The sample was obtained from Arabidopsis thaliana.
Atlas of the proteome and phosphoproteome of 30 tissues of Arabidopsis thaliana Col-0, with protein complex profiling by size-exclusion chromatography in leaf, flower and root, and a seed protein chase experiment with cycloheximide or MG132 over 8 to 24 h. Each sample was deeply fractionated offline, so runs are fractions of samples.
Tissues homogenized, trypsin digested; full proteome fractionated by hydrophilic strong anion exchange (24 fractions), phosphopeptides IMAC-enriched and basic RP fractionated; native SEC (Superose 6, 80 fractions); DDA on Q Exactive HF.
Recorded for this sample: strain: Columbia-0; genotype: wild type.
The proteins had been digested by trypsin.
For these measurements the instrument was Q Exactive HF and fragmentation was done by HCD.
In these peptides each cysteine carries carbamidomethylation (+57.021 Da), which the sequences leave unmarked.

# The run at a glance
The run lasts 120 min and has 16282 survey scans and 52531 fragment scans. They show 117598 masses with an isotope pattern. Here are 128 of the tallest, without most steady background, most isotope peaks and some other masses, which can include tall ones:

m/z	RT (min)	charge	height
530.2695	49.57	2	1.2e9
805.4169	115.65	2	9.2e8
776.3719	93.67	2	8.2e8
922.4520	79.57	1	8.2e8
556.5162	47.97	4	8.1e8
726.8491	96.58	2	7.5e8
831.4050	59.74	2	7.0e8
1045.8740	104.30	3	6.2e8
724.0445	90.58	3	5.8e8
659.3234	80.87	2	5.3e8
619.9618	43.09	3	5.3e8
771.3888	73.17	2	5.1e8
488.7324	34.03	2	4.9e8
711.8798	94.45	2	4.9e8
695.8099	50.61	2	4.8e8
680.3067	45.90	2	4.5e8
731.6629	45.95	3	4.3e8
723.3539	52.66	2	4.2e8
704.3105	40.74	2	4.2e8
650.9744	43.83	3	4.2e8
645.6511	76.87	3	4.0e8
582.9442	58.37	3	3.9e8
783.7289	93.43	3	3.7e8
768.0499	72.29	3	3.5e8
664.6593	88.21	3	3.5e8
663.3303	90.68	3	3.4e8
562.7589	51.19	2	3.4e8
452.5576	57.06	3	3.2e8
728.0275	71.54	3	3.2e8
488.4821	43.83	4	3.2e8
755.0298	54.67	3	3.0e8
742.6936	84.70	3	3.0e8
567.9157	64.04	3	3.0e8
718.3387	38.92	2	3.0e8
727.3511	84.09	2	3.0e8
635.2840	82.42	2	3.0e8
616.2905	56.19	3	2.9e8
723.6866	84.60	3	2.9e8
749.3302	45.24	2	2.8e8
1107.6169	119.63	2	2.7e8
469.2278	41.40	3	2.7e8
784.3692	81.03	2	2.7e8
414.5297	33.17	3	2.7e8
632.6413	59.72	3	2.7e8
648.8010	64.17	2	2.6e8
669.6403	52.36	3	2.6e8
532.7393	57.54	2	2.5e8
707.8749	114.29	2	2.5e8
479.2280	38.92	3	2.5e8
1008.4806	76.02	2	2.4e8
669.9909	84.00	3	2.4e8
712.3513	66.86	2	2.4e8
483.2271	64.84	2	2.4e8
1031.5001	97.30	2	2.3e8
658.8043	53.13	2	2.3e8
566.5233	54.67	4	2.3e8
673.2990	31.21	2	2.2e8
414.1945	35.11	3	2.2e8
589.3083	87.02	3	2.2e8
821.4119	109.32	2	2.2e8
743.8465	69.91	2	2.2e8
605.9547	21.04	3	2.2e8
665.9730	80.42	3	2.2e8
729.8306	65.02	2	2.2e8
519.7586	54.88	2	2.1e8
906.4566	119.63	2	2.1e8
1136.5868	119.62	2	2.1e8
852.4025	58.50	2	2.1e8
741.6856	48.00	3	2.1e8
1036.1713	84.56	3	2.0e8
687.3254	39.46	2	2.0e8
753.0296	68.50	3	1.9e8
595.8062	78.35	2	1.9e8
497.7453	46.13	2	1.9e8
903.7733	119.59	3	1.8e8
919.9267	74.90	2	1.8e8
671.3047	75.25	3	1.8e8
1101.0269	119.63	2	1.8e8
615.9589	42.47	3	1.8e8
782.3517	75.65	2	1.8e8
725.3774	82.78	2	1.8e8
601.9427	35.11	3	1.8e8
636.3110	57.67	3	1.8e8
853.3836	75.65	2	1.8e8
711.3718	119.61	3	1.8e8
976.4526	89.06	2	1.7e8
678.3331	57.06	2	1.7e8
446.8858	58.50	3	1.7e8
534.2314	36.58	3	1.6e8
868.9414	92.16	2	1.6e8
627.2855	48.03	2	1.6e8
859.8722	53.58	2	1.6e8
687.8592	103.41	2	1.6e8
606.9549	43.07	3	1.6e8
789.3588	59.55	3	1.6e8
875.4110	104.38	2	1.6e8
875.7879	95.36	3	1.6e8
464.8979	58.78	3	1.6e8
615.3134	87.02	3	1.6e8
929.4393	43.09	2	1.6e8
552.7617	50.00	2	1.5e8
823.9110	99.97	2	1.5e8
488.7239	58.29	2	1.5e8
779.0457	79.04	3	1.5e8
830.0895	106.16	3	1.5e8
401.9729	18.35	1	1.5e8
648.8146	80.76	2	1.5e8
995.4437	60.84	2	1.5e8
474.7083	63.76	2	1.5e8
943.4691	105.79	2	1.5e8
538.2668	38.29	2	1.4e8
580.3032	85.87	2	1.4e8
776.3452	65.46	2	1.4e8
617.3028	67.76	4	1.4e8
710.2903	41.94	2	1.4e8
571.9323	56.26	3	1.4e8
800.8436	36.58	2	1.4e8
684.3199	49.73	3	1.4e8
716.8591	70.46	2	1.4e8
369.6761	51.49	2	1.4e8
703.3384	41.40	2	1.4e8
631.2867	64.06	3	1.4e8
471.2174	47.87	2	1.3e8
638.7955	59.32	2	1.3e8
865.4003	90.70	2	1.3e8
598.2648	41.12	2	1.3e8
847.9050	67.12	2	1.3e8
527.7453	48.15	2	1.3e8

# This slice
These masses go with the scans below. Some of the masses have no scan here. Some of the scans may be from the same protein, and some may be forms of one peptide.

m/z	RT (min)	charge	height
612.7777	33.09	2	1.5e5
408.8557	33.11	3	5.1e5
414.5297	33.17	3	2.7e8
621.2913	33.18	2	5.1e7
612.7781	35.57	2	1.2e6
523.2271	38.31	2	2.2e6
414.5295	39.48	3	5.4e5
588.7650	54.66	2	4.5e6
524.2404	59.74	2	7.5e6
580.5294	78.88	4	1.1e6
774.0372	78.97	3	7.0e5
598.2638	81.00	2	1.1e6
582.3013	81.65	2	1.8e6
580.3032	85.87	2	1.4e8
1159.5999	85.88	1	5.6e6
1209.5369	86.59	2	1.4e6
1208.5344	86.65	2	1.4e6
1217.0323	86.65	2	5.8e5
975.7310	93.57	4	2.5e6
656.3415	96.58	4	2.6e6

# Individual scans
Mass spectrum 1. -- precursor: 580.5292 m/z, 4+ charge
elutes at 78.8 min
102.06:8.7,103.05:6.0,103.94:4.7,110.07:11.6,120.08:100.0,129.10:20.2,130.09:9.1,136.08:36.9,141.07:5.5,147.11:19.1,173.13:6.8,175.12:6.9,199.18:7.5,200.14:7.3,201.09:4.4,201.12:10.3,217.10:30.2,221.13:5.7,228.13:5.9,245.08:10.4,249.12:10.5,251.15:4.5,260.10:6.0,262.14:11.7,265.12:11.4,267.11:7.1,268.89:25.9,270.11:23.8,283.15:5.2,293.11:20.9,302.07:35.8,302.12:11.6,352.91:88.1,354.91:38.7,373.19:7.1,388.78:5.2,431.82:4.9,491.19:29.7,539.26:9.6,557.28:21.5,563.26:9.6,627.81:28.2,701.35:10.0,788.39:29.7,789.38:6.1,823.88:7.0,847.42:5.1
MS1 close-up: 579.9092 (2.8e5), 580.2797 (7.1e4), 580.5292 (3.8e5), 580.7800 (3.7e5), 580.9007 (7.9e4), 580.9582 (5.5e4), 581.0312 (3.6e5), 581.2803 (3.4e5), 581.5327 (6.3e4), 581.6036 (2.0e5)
Ranked matches:
1) QMLTTVDEFTVEHPWKDDK | probable
From: Kinesin-like protein KIN-14E (KIN14E, Q9FHN8)
Assignments:
* 120.08 = Imm-F
* 788.39 = y6
* 627.81 = y10++
* 557.28 = b5-H2O
* 129.10 = y1-H2O
* 147.11 = y1
* 262.14 = y2
* 110.07 = Imm-H
* 701.35 = y11++
* 130.09 = y1-NH3
* 102.06 = Imm-E
* 373.19 = b3
* 789.38 = b7
* 260.10 = b2

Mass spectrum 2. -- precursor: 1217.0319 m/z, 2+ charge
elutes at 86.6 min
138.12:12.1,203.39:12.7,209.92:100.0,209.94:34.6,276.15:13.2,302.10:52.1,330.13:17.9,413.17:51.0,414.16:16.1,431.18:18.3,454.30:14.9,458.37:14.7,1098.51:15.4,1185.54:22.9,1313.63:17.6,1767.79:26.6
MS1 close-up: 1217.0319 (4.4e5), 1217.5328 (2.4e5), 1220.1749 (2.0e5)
Ranked matches:
1) DDVTFSPNDQQSADTFM[Oxidation]QLEK selected as M+1 | probable
From: Protein REBELOTE (RBL, Q0WVH0)
Assignments:
* 413.17 = b4-H2O
* 1767.79 = y15
* 1185.54 = y10
* 431.18 = b4
* 330.13 = b3
* 414.16 = int. SPND
* 1098.51 = y9
* 276.15 = y2

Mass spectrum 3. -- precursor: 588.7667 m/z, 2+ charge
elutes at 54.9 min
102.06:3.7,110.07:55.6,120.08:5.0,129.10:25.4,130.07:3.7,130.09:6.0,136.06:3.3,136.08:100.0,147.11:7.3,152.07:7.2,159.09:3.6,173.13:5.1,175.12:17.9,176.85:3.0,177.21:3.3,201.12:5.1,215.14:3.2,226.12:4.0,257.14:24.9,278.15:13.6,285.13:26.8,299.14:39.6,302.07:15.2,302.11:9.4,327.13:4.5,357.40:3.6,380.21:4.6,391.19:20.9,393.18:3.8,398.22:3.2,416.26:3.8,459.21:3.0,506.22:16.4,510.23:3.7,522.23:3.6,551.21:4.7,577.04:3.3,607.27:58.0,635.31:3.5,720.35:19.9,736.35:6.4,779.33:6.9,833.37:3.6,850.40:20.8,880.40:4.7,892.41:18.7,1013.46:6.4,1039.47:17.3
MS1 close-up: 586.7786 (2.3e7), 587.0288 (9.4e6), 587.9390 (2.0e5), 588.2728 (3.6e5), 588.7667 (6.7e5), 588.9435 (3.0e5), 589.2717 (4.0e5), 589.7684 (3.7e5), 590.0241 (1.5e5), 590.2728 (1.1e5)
Ranked matches:
1) YYNTIEDMK | secure
From: Kinesin-like protein KIN-14E (KIN14E, Q9FHN8)
Assignments:
* 136.08 = Imm-Y
* 299.14 = a2
* 129.10 = y1-H2O
* 850.40 = y7
* 278.15 = y2
* 147.11 = y1
* 1013.46 = y8
* 736.35 = y6
* 130.09 = y1-NH3
* 327.13 = b2
* 393.18 = y3
* 102.06 = Imm-E
* 833.37 = y7-NH3
* 522.23 = y4
* 635.31 = y5
* 459.21 = int. TIED

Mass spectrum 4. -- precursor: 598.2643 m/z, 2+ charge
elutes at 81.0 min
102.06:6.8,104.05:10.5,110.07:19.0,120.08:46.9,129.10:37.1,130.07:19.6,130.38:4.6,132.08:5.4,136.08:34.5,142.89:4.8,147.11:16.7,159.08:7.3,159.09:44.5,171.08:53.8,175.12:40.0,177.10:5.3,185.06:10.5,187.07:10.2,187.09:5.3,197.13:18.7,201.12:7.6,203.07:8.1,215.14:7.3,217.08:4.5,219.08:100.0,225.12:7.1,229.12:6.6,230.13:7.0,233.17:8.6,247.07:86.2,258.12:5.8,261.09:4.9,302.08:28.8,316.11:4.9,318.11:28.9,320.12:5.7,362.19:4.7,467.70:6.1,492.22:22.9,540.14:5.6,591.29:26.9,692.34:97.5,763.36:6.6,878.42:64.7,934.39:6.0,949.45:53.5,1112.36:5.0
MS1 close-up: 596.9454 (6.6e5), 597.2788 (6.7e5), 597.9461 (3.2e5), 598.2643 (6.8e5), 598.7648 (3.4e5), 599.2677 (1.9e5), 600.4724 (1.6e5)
Ranked matches:
1) DMAWTVW[Oxidation]DR | favoured
From: Ubiquitin-activating enzyme E1 1 (UBA1, P93028), if the peptide is right
Assignments:
* 219.08 = a2
* 692.34 = y5
* 247.07 = b2
* 878.42 = y6
* 949.45 = y7
* 159.09 = Imm-W
* 175.12 = y1
* 318.11 = b3
* 591.29 = y4
* 492.22 = y3
* 104.05 = Imm-M
* 201.12 = int. TV

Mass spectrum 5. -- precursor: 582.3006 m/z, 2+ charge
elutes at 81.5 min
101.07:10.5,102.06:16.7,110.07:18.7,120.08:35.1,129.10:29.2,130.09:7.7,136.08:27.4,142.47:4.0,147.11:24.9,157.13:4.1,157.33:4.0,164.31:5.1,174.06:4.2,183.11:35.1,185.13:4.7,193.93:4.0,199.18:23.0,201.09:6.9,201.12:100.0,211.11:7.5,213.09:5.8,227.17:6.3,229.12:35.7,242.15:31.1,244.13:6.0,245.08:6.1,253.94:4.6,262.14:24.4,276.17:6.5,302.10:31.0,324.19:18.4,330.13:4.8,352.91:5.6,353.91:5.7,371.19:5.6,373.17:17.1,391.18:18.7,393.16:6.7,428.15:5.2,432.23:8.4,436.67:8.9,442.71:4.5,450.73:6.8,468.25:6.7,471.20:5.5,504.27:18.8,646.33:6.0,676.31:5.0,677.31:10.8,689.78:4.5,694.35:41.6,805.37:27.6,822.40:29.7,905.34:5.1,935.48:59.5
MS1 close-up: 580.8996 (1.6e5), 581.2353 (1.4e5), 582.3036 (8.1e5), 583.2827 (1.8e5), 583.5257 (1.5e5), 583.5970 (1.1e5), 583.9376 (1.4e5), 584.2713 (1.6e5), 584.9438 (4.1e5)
Ranked matches:
1) EVLQW[Trp->Kynurenin]LEDK | probable
From: Ubiquitin-activating enzyme E1 1 (UBA1, P93028)
Assignments:
* 201.12 = a2
* 935.48 = y7
* 694.35 = y5
* 229.12 = b2
* 242.15 = int. LQ
* 822.40 = y6
* 129.10 = y1-H2O
* 805.37 = y6-NH3
* 147.11 = y1
* 262.14 = y2
* 504.27 = y4
* 391.18 = y3
* 324.19 = b3-H2O
* 373.17 = y3-H2O
* 102.06 = a1
* 677.31 = y5-NH3
* 101.07 = Imm-Q
* 432.23 = int. LQW[Trp->Kynurenin]
* 130.09 = y1-NH3
* 211.11 = b2-H2O
* 468.25 = y7++
* 245.08 = int. ED
* 244.13 = y2-H2O

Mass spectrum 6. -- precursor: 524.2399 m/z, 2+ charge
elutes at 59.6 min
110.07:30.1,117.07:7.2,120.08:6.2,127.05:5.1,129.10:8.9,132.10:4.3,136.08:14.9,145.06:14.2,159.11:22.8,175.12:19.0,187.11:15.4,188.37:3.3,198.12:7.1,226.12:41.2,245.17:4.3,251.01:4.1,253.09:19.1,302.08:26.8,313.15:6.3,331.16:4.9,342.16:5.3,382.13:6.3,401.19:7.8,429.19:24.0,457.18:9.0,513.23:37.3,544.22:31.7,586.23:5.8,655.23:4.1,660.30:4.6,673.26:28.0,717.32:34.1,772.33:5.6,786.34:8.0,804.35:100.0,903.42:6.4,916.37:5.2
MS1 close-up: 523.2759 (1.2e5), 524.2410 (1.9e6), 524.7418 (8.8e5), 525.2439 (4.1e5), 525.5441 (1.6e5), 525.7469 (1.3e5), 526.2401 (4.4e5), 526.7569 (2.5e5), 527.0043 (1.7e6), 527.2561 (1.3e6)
Ranked matches:
1) GSVSGFHDEL | secure
From: IAA-amino acid hydrolase ILR1-like 1 (ILL1, P54969)
Assignments:
* 804.35 = y7
* 226.12 = b3-H2O
* 513.23 = y4
* 717.32 = y6
* 110.07 = Imm-H
* 429.19 = int. SGFH
* 159.11 = int. SV-CO
* 253.09 = int. HD
* 187.11 = int. SV
* 145.06 = b2
* 457.18 = int. GFHD
* 786.34 = y7-H2O
* 117.07 = a2
* 903.42 = y8
* 313.15 = b4-H2O
* 382.13 = int. HDE
* 120.08 = Imm-F
* 342.16 = int. GFH
* 916.37 = b9
* 127.05 = b2-H2O
* 331.16 = b4
* 660.30 = y5
* 132.10 = y1

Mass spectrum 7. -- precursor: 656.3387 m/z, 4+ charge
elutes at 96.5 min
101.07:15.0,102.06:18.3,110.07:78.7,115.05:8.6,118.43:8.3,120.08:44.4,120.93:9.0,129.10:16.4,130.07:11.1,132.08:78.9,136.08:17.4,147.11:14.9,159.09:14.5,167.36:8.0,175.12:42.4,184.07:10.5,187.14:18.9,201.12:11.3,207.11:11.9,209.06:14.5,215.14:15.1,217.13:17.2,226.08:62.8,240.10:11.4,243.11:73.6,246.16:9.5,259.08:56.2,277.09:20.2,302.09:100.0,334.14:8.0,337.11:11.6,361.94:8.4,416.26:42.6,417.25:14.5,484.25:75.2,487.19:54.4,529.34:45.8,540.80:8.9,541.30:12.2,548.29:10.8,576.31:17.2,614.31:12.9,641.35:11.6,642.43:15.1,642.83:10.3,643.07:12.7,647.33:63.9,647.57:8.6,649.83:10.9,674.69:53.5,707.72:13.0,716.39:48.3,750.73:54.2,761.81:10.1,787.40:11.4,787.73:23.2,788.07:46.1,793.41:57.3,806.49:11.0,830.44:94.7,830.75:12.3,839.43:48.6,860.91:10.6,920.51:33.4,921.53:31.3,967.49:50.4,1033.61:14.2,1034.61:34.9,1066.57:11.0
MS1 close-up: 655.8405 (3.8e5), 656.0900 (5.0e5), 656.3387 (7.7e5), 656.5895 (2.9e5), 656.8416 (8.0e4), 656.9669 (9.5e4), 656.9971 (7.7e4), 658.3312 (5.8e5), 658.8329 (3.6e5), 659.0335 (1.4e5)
Ranked matches:
1) NQQEVTLREELEAIHNGLELER selected as M+2 | secure
From: Kinesin-like protein KIN-14E (KIN14E, Q9FHN8)
Assignments:
* 830.44 = y7
* 110.07 = Imm-H
* 484.25 = y8++
* 243.11 = b2
* 226.08 = b2-NH3
* 793.41 = y20+++
* 750.73 = y19+++
* 674.69 = y17+++
* 967.49 = y8
* 716.39 = y6
* 175.12 = y1
* 102.06 = Imm-E
* 576.31 = y10++
* 101.07 = Imm-Q
* 417.25 = y3
* 707.72 = y18+++
* 614.31 = b10++
* 541.30 = y9++ isotope
* 540.80 = y9++

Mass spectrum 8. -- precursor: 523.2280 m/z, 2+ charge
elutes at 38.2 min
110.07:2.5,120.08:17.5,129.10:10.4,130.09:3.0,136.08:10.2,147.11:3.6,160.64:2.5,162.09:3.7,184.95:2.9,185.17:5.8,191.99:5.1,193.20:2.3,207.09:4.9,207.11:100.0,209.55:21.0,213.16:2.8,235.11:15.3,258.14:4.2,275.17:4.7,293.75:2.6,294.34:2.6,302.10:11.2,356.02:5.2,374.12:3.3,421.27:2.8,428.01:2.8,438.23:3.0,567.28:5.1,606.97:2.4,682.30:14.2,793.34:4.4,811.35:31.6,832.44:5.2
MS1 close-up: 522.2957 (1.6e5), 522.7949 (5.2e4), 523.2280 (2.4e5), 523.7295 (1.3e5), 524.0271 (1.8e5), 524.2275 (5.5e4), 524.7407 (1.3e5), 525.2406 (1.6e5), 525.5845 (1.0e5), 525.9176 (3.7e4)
Ranked matches:
1) SFEDEYQK | secure
From: MI domain-containing protein (AXX17_At5g17650, A0A178USV4)
Assignments:
* 207.11 = a2
* 811.35 = y6
* 120.08 = Imm-F
* 235.11 = b2
* 682.30 = y5
* 129.10 = y1-H2O
* 136.08 = Imm-Y
* 567.28 = y4
* 275.17 = y2
* 793.34 = y6-H2O
* 258.14 = y2-NH3
* 147.11 = y1
* 374.12 = int. EDE
* 130.09 = y1-NH3
* 438.23 = y3

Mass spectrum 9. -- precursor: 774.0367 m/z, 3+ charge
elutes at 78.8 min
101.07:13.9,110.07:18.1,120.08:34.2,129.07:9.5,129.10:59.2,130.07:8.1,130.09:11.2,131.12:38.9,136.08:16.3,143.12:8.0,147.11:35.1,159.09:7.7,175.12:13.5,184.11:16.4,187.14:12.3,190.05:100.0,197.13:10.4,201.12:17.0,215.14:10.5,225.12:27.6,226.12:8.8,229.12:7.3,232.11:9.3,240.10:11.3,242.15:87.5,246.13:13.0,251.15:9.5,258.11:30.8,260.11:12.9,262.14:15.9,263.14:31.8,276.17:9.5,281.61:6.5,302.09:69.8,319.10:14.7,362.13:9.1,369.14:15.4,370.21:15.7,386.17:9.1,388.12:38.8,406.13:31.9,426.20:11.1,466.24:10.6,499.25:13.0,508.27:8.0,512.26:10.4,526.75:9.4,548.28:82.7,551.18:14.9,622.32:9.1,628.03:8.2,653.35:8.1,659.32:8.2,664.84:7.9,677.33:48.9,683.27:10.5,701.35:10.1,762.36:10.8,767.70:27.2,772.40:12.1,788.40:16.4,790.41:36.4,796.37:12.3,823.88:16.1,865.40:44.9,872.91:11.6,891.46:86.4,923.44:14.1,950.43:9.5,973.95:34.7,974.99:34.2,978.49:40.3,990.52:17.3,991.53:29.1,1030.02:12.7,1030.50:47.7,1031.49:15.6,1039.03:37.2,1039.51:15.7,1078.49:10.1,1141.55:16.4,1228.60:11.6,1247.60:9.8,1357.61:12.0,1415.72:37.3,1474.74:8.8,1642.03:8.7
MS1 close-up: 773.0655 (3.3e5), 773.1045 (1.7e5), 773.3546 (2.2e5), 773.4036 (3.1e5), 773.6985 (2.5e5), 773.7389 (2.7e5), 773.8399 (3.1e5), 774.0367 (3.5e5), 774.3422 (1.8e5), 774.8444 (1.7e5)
Ranked matches:
1) QMLTTVDEFTVEHPWKDDK selected as M+1 | probable
From: Kinesin-like protein KIN-14E (KIN14E, Q9FHN8)
Assignments:
* 129.10 = y1-H2O
* 1030.50 = y17++
* 147.11 = y1
* 120.08 = Imm-F
* 767.70 = prec-H2O+++
* 110.07 = Imm-H
* 788.40 = y6
* 262.14 = y2
* 923.44 = y15++
* 101.07 = a1
* 260.11 = b2
* 872.91 = y14++
* 130.09 = y1-NH3
* 1078.49 = b18-NH3++
* 1247.60 = b11-H2O
* 232.11 = a2
* 159.09 = Imm-W

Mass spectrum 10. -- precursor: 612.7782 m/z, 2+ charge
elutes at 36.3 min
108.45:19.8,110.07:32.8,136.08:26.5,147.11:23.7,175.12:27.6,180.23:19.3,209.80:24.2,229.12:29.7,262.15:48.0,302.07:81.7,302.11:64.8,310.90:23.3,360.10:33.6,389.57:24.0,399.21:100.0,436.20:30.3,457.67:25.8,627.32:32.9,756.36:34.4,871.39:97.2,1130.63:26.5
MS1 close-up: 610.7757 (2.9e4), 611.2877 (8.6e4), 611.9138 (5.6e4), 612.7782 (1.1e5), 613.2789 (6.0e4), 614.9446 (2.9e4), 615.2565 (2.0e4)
Ranked matches:
1) [Gln->pyro-Glu]-QEIDEDLHSR | secure
From: Ubiquitin-activating enzyme E1 1 (UBA1, P93028) (or a close relative)
Assignments:
* 399.21 = y3
* 871.39 = y7
* 262.15 = y2
* 756.36 = y6
* 360.10 = int. DED
* 627.32 = y5
* 110.07 = Imm-H
* 436.20 = y7++
* 229.12 = int. ID
* 175.12 = y1

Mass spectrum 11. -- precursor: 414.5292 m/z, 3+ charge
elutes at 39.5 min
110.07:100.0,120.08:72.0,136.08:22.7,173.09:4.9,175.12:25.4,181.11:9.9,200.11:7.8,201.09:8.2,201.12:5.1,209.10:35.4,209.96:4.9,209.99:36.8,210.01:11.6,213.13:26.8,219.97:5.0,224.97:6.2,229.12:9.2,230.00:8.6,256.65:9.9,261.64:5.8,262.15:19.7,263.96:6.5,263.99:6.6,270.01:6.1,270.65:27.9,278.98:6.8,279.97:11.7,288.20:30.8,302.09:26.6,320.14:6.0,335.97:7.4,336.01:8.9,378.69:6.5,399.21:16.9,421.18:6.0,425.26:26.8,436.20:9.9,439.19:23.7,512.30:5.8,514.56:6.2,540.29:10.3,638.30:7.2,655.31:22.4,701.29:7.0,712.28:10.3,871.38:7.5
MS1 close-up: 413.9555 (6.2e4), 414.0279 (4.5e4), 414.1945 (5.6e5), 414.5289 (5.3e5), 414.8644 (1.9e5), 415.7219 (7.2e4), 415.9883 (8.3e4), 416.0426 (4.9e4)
Compared with scan 10, the neutral mass is about 17.02 Da heavier. The peaks in common include that scan's y1, y2, y3, y7 and y7++.
Ranked matches:
1) QEIDEDLHSR | probable
From: Ubiquitin-activating enzyme E1 1 (UBA1, P93028) (or a close relative)
Assignments:
* 110.07 = Imm-H
* 175.12 = y1
* 262.15 = y2
* 399.21 = y3
* 712.28 = b6-H2O
* 436.20 = y7++
* 256.65 = y4++
* 200.11 = y3++
* 871.38 = y7
* 378.69 = y6++
* 512.30 = y4
Another precursor seems to contribute: HAETFDDHLR, charge 3, m/z 414.20; its peaks: b2 209.10, y2 288.20, y3 425.26, b4 439.19, y4 540.29, y5 655.31, b6 701.29

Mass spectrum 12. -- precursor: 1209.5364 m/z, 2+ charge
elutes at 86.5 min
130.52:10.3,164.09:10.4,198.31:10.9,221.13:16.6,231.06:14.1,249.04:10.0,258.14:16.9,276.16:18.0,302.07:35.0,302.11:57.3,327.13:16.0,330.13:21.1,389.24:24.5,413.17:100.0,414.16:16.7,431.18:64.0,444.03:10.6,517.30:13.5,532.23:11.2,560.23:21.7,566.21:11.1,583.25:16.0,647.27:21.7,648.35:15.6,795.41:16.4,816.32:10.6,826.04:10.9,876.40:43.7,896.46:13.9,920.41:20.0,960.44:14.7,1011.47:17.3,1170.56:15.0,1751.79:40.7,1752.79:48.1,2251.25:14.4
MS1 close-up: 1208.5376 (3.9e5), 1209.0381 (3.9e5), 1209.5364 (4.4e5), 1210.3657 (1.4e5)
Ranked matches:
1) DDVTFSPNDQQSADTFMQLEK selected as M+2 | secure
From: Protein REBELOTE (RBL, Q0WVH0)
Assignments:
* 413.17 = b4-H2O
* 431.18 = b4
* 1752.79 = y15 isotope
* 876.40 = y15++
* 1751.79 = y15
* 389.24 = y3
* 560.23 = b5-H2O
* 647.27 = b6-H2O
* 330.13 = b3
* 276.16 = y2
* 1011.47 = y8
* 258.14 = y2-H2O
* 414.16 = int. SPND
* 795.41 = y6
* 583.25 = int. PNDQQ
* 327.13 = int. PND
* 648.35 = y5
* 231.06 = b2
* 896.46 = y7
* 517.30 = y4

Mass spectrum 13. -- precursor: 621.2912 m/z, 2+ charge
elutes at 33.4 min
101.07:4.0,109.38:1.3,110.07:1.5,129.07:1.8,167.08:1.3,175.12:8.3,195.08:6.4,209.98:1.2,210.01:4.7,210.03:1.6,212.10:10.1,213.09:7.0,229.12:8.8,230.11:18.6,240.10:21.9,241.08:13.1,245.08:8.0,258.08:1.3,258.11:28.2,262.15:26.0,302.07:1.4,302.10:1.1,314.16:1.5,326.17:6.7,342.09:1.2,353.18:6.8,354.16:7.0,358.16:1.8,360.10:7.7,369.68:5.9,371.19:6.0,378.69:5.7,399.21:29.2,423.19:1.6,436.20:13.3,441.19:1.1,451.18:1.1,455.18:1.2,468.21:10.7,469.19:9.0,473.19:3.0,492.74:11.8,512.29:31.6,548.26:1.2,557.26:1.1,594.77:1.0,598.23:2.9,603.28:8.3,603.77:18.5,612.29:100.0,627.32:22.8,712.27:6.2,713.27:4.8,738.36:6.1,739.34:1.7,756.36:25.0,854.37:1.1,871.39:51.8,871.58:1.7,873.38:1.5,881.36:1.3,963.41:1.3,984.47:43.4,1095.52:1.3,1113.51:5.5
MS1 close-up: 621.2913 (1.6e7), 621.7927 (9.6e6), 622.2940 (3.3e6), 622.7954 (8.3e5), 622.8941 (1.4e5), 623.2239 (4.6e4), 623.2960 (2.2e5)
The same neutral mass as scan 11, at another charge, but 6 min earlier. Recurring here: that scan's y1, y2, y3, y4, y6++, y7 and y7++.
Ranked matches:
1) QEIDEDLHSR | secure
From: Ubiquitin-activating enzyme E1 1 (UBA1, P93028) (or a close relative)
Assignments:
* 612.29 = prec-H2O++
* 871.39 = y7
* 984.47 = y8
* 512.29 = y4
* 399.21 = y3
* 258.11 = b2
* 262.15 = y2
* 756.36 = y6
* 627.32 = y5
* 240.10 = b2-H2O
* 230.11 = a2
* 436.20 = y7++
* 241.08 = b2-NH3
* 492.74 = y8++
* 468.21 = b4-H2O
* 469.19 = b4-NH3
* 229.12 = int. ID
* 175.12 = y1
* 245.08 = int. DE
* 360.10 = int. DED
* 354.16 = b3-NH3
* 353.18 = b3-H2O
* 712.27 = b6-H2O
* 738.36 = y6-H2O
* 371.19 = b3
* 369.68 = y6-H2O++
* 378.69 = y6++
* 1113.51 = y9
* 713.27 = b6-NH3
* 101.07 = a1
* 473.19 = int. IDED
* 598.23 = b5-NH3
* 358.16 = int. EID
* 739.34 = y6-NH3
* 110.07 = Imm-H
* 314.16 = y5++
* 1095.52 = y9-H2O
* 963.41 = b8-NH3
* 548.26 = y9-H2O++
* 342.09 = int. DED-H2O
* 854.37 = y7-NH3
* 557.26 = y9++

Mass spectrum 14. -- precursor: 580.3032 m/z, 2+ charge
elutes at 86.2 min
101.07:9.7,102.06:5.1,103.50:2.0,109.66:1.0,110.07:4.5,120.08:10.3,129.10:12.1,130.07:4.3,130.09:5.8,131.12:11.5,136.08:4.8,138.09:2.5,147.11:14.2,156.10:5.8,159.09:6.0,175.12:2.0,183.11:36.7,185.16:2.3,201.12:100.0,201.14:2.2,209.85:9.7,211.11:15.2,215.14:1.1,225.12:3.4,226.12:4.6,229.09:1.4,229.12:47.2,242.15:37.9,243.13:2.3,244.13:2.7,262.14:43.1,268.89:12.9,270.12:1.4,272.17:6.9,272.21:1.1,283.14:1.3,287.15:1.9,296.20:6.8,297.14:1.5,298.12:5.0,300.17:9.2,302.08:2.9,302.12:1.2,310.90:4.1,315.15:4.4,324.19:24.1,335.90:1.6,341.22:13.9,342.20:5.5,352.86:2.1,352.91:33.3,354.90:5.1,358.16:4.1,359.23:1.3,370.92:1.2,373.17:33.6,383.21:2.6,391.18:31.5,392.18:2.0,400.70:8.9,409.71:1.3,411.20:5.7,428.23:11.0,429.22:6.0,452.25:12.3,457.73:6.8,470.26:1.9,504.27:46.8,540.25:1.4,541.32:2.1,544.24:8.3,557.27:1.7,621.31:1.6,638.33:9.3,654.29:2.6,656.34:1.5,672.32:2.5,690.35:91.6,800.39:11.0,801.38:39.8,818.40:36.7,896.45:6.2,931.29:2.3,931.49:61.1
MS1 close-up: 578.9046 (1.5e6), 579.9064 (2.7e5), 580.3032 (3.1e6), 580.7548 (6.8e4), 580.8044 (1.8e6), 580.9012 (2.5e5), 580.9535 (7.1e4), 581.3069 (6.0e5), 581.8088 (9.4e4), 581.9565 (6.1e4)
Compared with scan 5, the neutral mass is about 3.99 Da lighter. The peaks in common include scan 5's b2, y1, y2, y3 and y4. Shifted by that mass: scan 5's y5 to 690.35, y6 to 818.40, y7 to 931.49.
Ranked matches:
1) EVLQWLEDK | secure
From: Ubiquitin-activating enzyme E1 1 (UBA1, P93028)
Assignments:
* 201.12 = a2
* 690.35 = y5
* 931.49 = y7
* 229.12 = b2
* 504.27 = y4
* 262.14 = y2
* 801.38 = y6-NH3
* 242.15 = int. LQ
* 818.40 = y6
* 373.17 = y3-H2O
* 391.18 = y3
* 324.19 = b3-H2O
* 211.11 = b2-H2O
* 147.11 = y1
* 341.22 = int. VLQ
* 452.25 = b4-H2O
* 129.10 = y1-H2O
* 800.39 = y6-H2O
* 428.23 = int. LQW
* 101.07 = Imm-Q
* 638.33 = b5-H2O
* 300.17 = int. WL
* 400.70 = y6-H2O++
* 544.24 = int. WLED
* 272.17 = int. WL-CO
* 457.73 = y7-NH3++
* 429.22 = int. WLE
* 159.09 = Imm-W
* 130.09 = y1-NH3
* 411.20 = int. WLE-H2O
* 342.20 = b3
* 102.06 = a1
* 315.15 = int. QW
* 358.16 = int. LED
* 225.12 = int. LE-H2O
* 244.13 = y2-H2O
* 243.13 = int. LE
* 541.32 = int. LQWL
* 287.15 = int. QW-CO
* 470.26 = b4
* 656.34 = b5
* 409.71 = y6++
* 215.14 = int. LE-CO

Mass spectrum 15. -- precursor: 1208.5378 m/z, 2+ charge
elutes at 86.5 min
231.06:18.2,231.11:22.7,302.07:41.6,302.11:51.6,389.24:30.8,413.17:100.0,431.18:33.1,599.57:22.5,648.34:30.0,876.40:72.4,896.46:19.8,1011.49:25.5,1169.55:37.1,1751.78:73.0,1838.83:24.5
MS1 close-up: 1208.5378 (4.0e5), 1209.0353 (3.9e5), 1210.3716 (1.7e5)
Ranked matches:
1) DDVTFSPNDQQSADTFMQLEK | probable
From: Protein REBELOTE (RBL, Q0WVH0)
Assignments:
* 413.17 = b4-H2O
* 1751.78 = y15
* 876.40 = y15++
* 1169.55 = y10
* 431.18 = b4
* 389.24 = y3
* 648.34 = y5
* 1011.49 = y8
* 1838.83 = y16
* 896.46 = y7
* 231.06 = b2

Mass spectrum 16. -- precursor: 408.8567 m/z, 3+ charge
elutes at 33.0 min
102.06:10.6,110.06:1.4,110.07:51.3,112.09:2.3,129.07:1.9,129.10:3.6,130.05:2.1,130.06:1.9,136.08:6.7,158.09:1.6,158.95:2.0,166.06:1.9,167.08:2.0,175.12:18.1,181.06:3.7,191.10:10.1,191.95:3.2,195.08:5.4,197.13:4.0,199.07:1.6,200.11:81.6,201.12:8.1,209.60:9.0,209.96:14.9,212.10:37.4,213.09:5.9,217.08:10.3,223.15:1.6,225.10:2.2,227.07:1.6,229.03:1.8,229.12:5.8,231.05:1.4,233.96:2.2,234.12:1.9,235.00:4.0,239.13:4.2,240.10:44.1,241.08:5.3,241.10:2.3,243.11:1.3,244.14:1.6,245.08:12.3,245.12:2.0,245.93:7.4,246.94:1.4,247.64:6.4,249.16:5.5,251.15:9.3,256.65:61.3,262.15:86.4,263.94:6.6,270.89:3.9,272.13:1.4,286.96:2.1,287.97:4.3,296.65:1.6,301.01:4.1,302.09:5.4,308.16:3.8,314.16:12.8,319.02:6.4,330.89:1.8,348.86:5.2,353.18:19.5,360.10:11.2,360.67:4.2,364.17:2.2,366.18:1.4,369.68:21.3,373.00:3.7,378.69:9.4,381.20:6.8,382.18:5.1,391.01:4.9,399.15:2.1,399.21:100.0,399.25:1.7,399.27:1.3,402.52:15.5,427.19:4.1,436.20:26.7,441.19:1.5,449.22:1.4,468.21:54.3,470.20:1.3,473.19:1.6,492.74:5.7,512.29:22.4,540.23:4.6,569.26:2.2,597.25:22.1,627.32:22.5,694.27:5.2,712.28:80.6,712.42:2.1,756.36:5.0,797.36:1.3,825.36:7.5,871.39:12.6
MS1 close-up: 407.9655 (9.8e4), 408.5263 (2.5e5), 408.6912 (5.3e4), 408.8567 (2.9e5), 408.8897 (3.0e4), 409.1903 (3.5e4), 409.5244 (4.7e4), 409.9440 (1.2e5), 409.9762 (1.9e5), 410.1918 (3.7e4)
Same neutral mass as scan 10, at another charge, but 3 min earlier. Recurring here: scan 10's y1, y2, y3, y5, y6, y7 and y7++.
Ranked matches:
1) [Gln->pyro-Glu]-QEIDEDLHSR | probable
From: Ubiquitin-activating enzyme E1 1 (UBA1, P93028) (or a close relative)
Assignments:
* 399.21 = y3
* 262.15 = y2
* 200.11 = y3++
* 256.65 = y4++
* 110.07 = Imm-H
* 436.20 = y7++
* 627.32 = y5
* 512.29 = y4
* 369.68 = y6-H2O++
* 175.12 = y1
* 314.16 = y5++
* 871.39 = y7
* 245.08 = int. DE
* 360.10 = int. DED
* 102.06 = Imm-E
* 217.08 = int. DE-CO
* 191.10 = y3-H2O++
* 378.69 = y6++
* 251.15 = int. LH
* 201.12 = int. ID-CO
* 381.20 = y3-H2O
* 247.64 = y4-H2O++
* 213.09 = a2
* 229.12 = int. ID
* 492.74 = y8++
* 241.08 = b2
* 382.18 = y3-NH3
* 756.36 = y6
* 427.19 = y7-H2O++
* 112.09 = Imm-R-NH3
* 225.10 = int. HS
* 245.12 = y2-NH3
* 227.07 = int. DE-H2O
* 223.15 = int. LH-CO
* 473.19 = int. IDED
* 158.09 = y1-NH3
* 244.14 = y2-H2O
* 366.18 = int. DLH

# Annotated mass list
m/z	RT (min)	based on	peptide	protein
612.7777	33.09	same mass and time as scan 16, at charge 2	[Gln->pyro-Glu]-QEIDEDLHSR	UBA1 (or a close relative)
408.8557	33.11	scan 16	[Gln->pyro-Glu]-QEIDEDLHSR	UBA1 (or a close relative)
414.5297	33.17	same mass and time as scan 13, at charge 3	QEIDEDLHSR	UBA1 (or a close relative)
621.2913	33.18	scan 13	QEIDEDLHSR	UBA1 (or a close relative)
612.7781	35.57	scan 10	[Gln->pyro-Glu]-QEIDEDLHSR	UBA1 (or a close relative)
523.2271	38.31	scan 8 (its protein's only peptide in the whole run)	SFEDEYQK	MI domain-containing protein (A0A178USV4) (rests on one peptide)
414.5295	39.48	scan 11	QEIDEDLHSR	UBA1 (or a close relative)
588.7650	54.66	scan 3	YYNTIEDMK	KIN14E
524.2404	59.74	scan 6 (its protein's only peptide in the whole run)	GSVSGFHDEL	ILL1 (rests on one peptide)
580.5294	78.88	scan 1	QMLTTVDEFTVEHPWKDDK	KIN14E
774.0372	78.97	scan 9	QMLTTVDEFTVEHPWKDDK selected as M+1	KIN14E
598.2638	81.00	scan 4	DMAWTVW[Oxidation]DR (uncertain)	UBA1, if the peptide is right
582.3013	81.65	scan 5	EVLQW[Trp->Kynurenin]LEDK	UBA1
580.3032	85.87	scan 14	EVLQWLEDK	UBA1
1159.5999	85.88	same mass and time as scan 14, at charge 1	EVLQWLEDK	UBA1
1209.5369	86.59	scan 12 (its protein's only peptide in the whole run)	DDVTFSPNDQQSADTFMQLEK selected as M+2	RBL (rests on one peptide)
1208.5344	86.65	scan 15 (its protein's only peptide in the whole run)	DDVTFSPNDQQSADTFMQLEK	RBL (rests on one peptide)
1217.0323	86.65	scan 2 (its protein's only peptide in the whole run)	DDVTFSPNDQQSADTFM[Oxidation]QLEK selected as M+1	RBL (rests on one peptide)
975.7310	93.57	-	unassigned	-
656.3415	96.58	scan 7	NQQEVTLREELEAIHNGLELER selected as M+2	KIN14E

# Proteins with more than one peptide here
- Scans 1, 3, 7 and 9: 3 peptides of Kinesin-like protein KIN-14E (KIN14E, Q9FHN8). These scans cover residues 649-670, 878-886 and 909-927 of its 1260 residues.
- Scans 5, 10, 11, 13, 14 and 16: 2 peptides of Ubiquitin-activating enzyme E1 1 (UBA1, P93028). These scans cover residues 71-80 and 999-1007 of its 1080 residues. 1 of the peptides could also come from a close relative. Scan 4 may belong here too.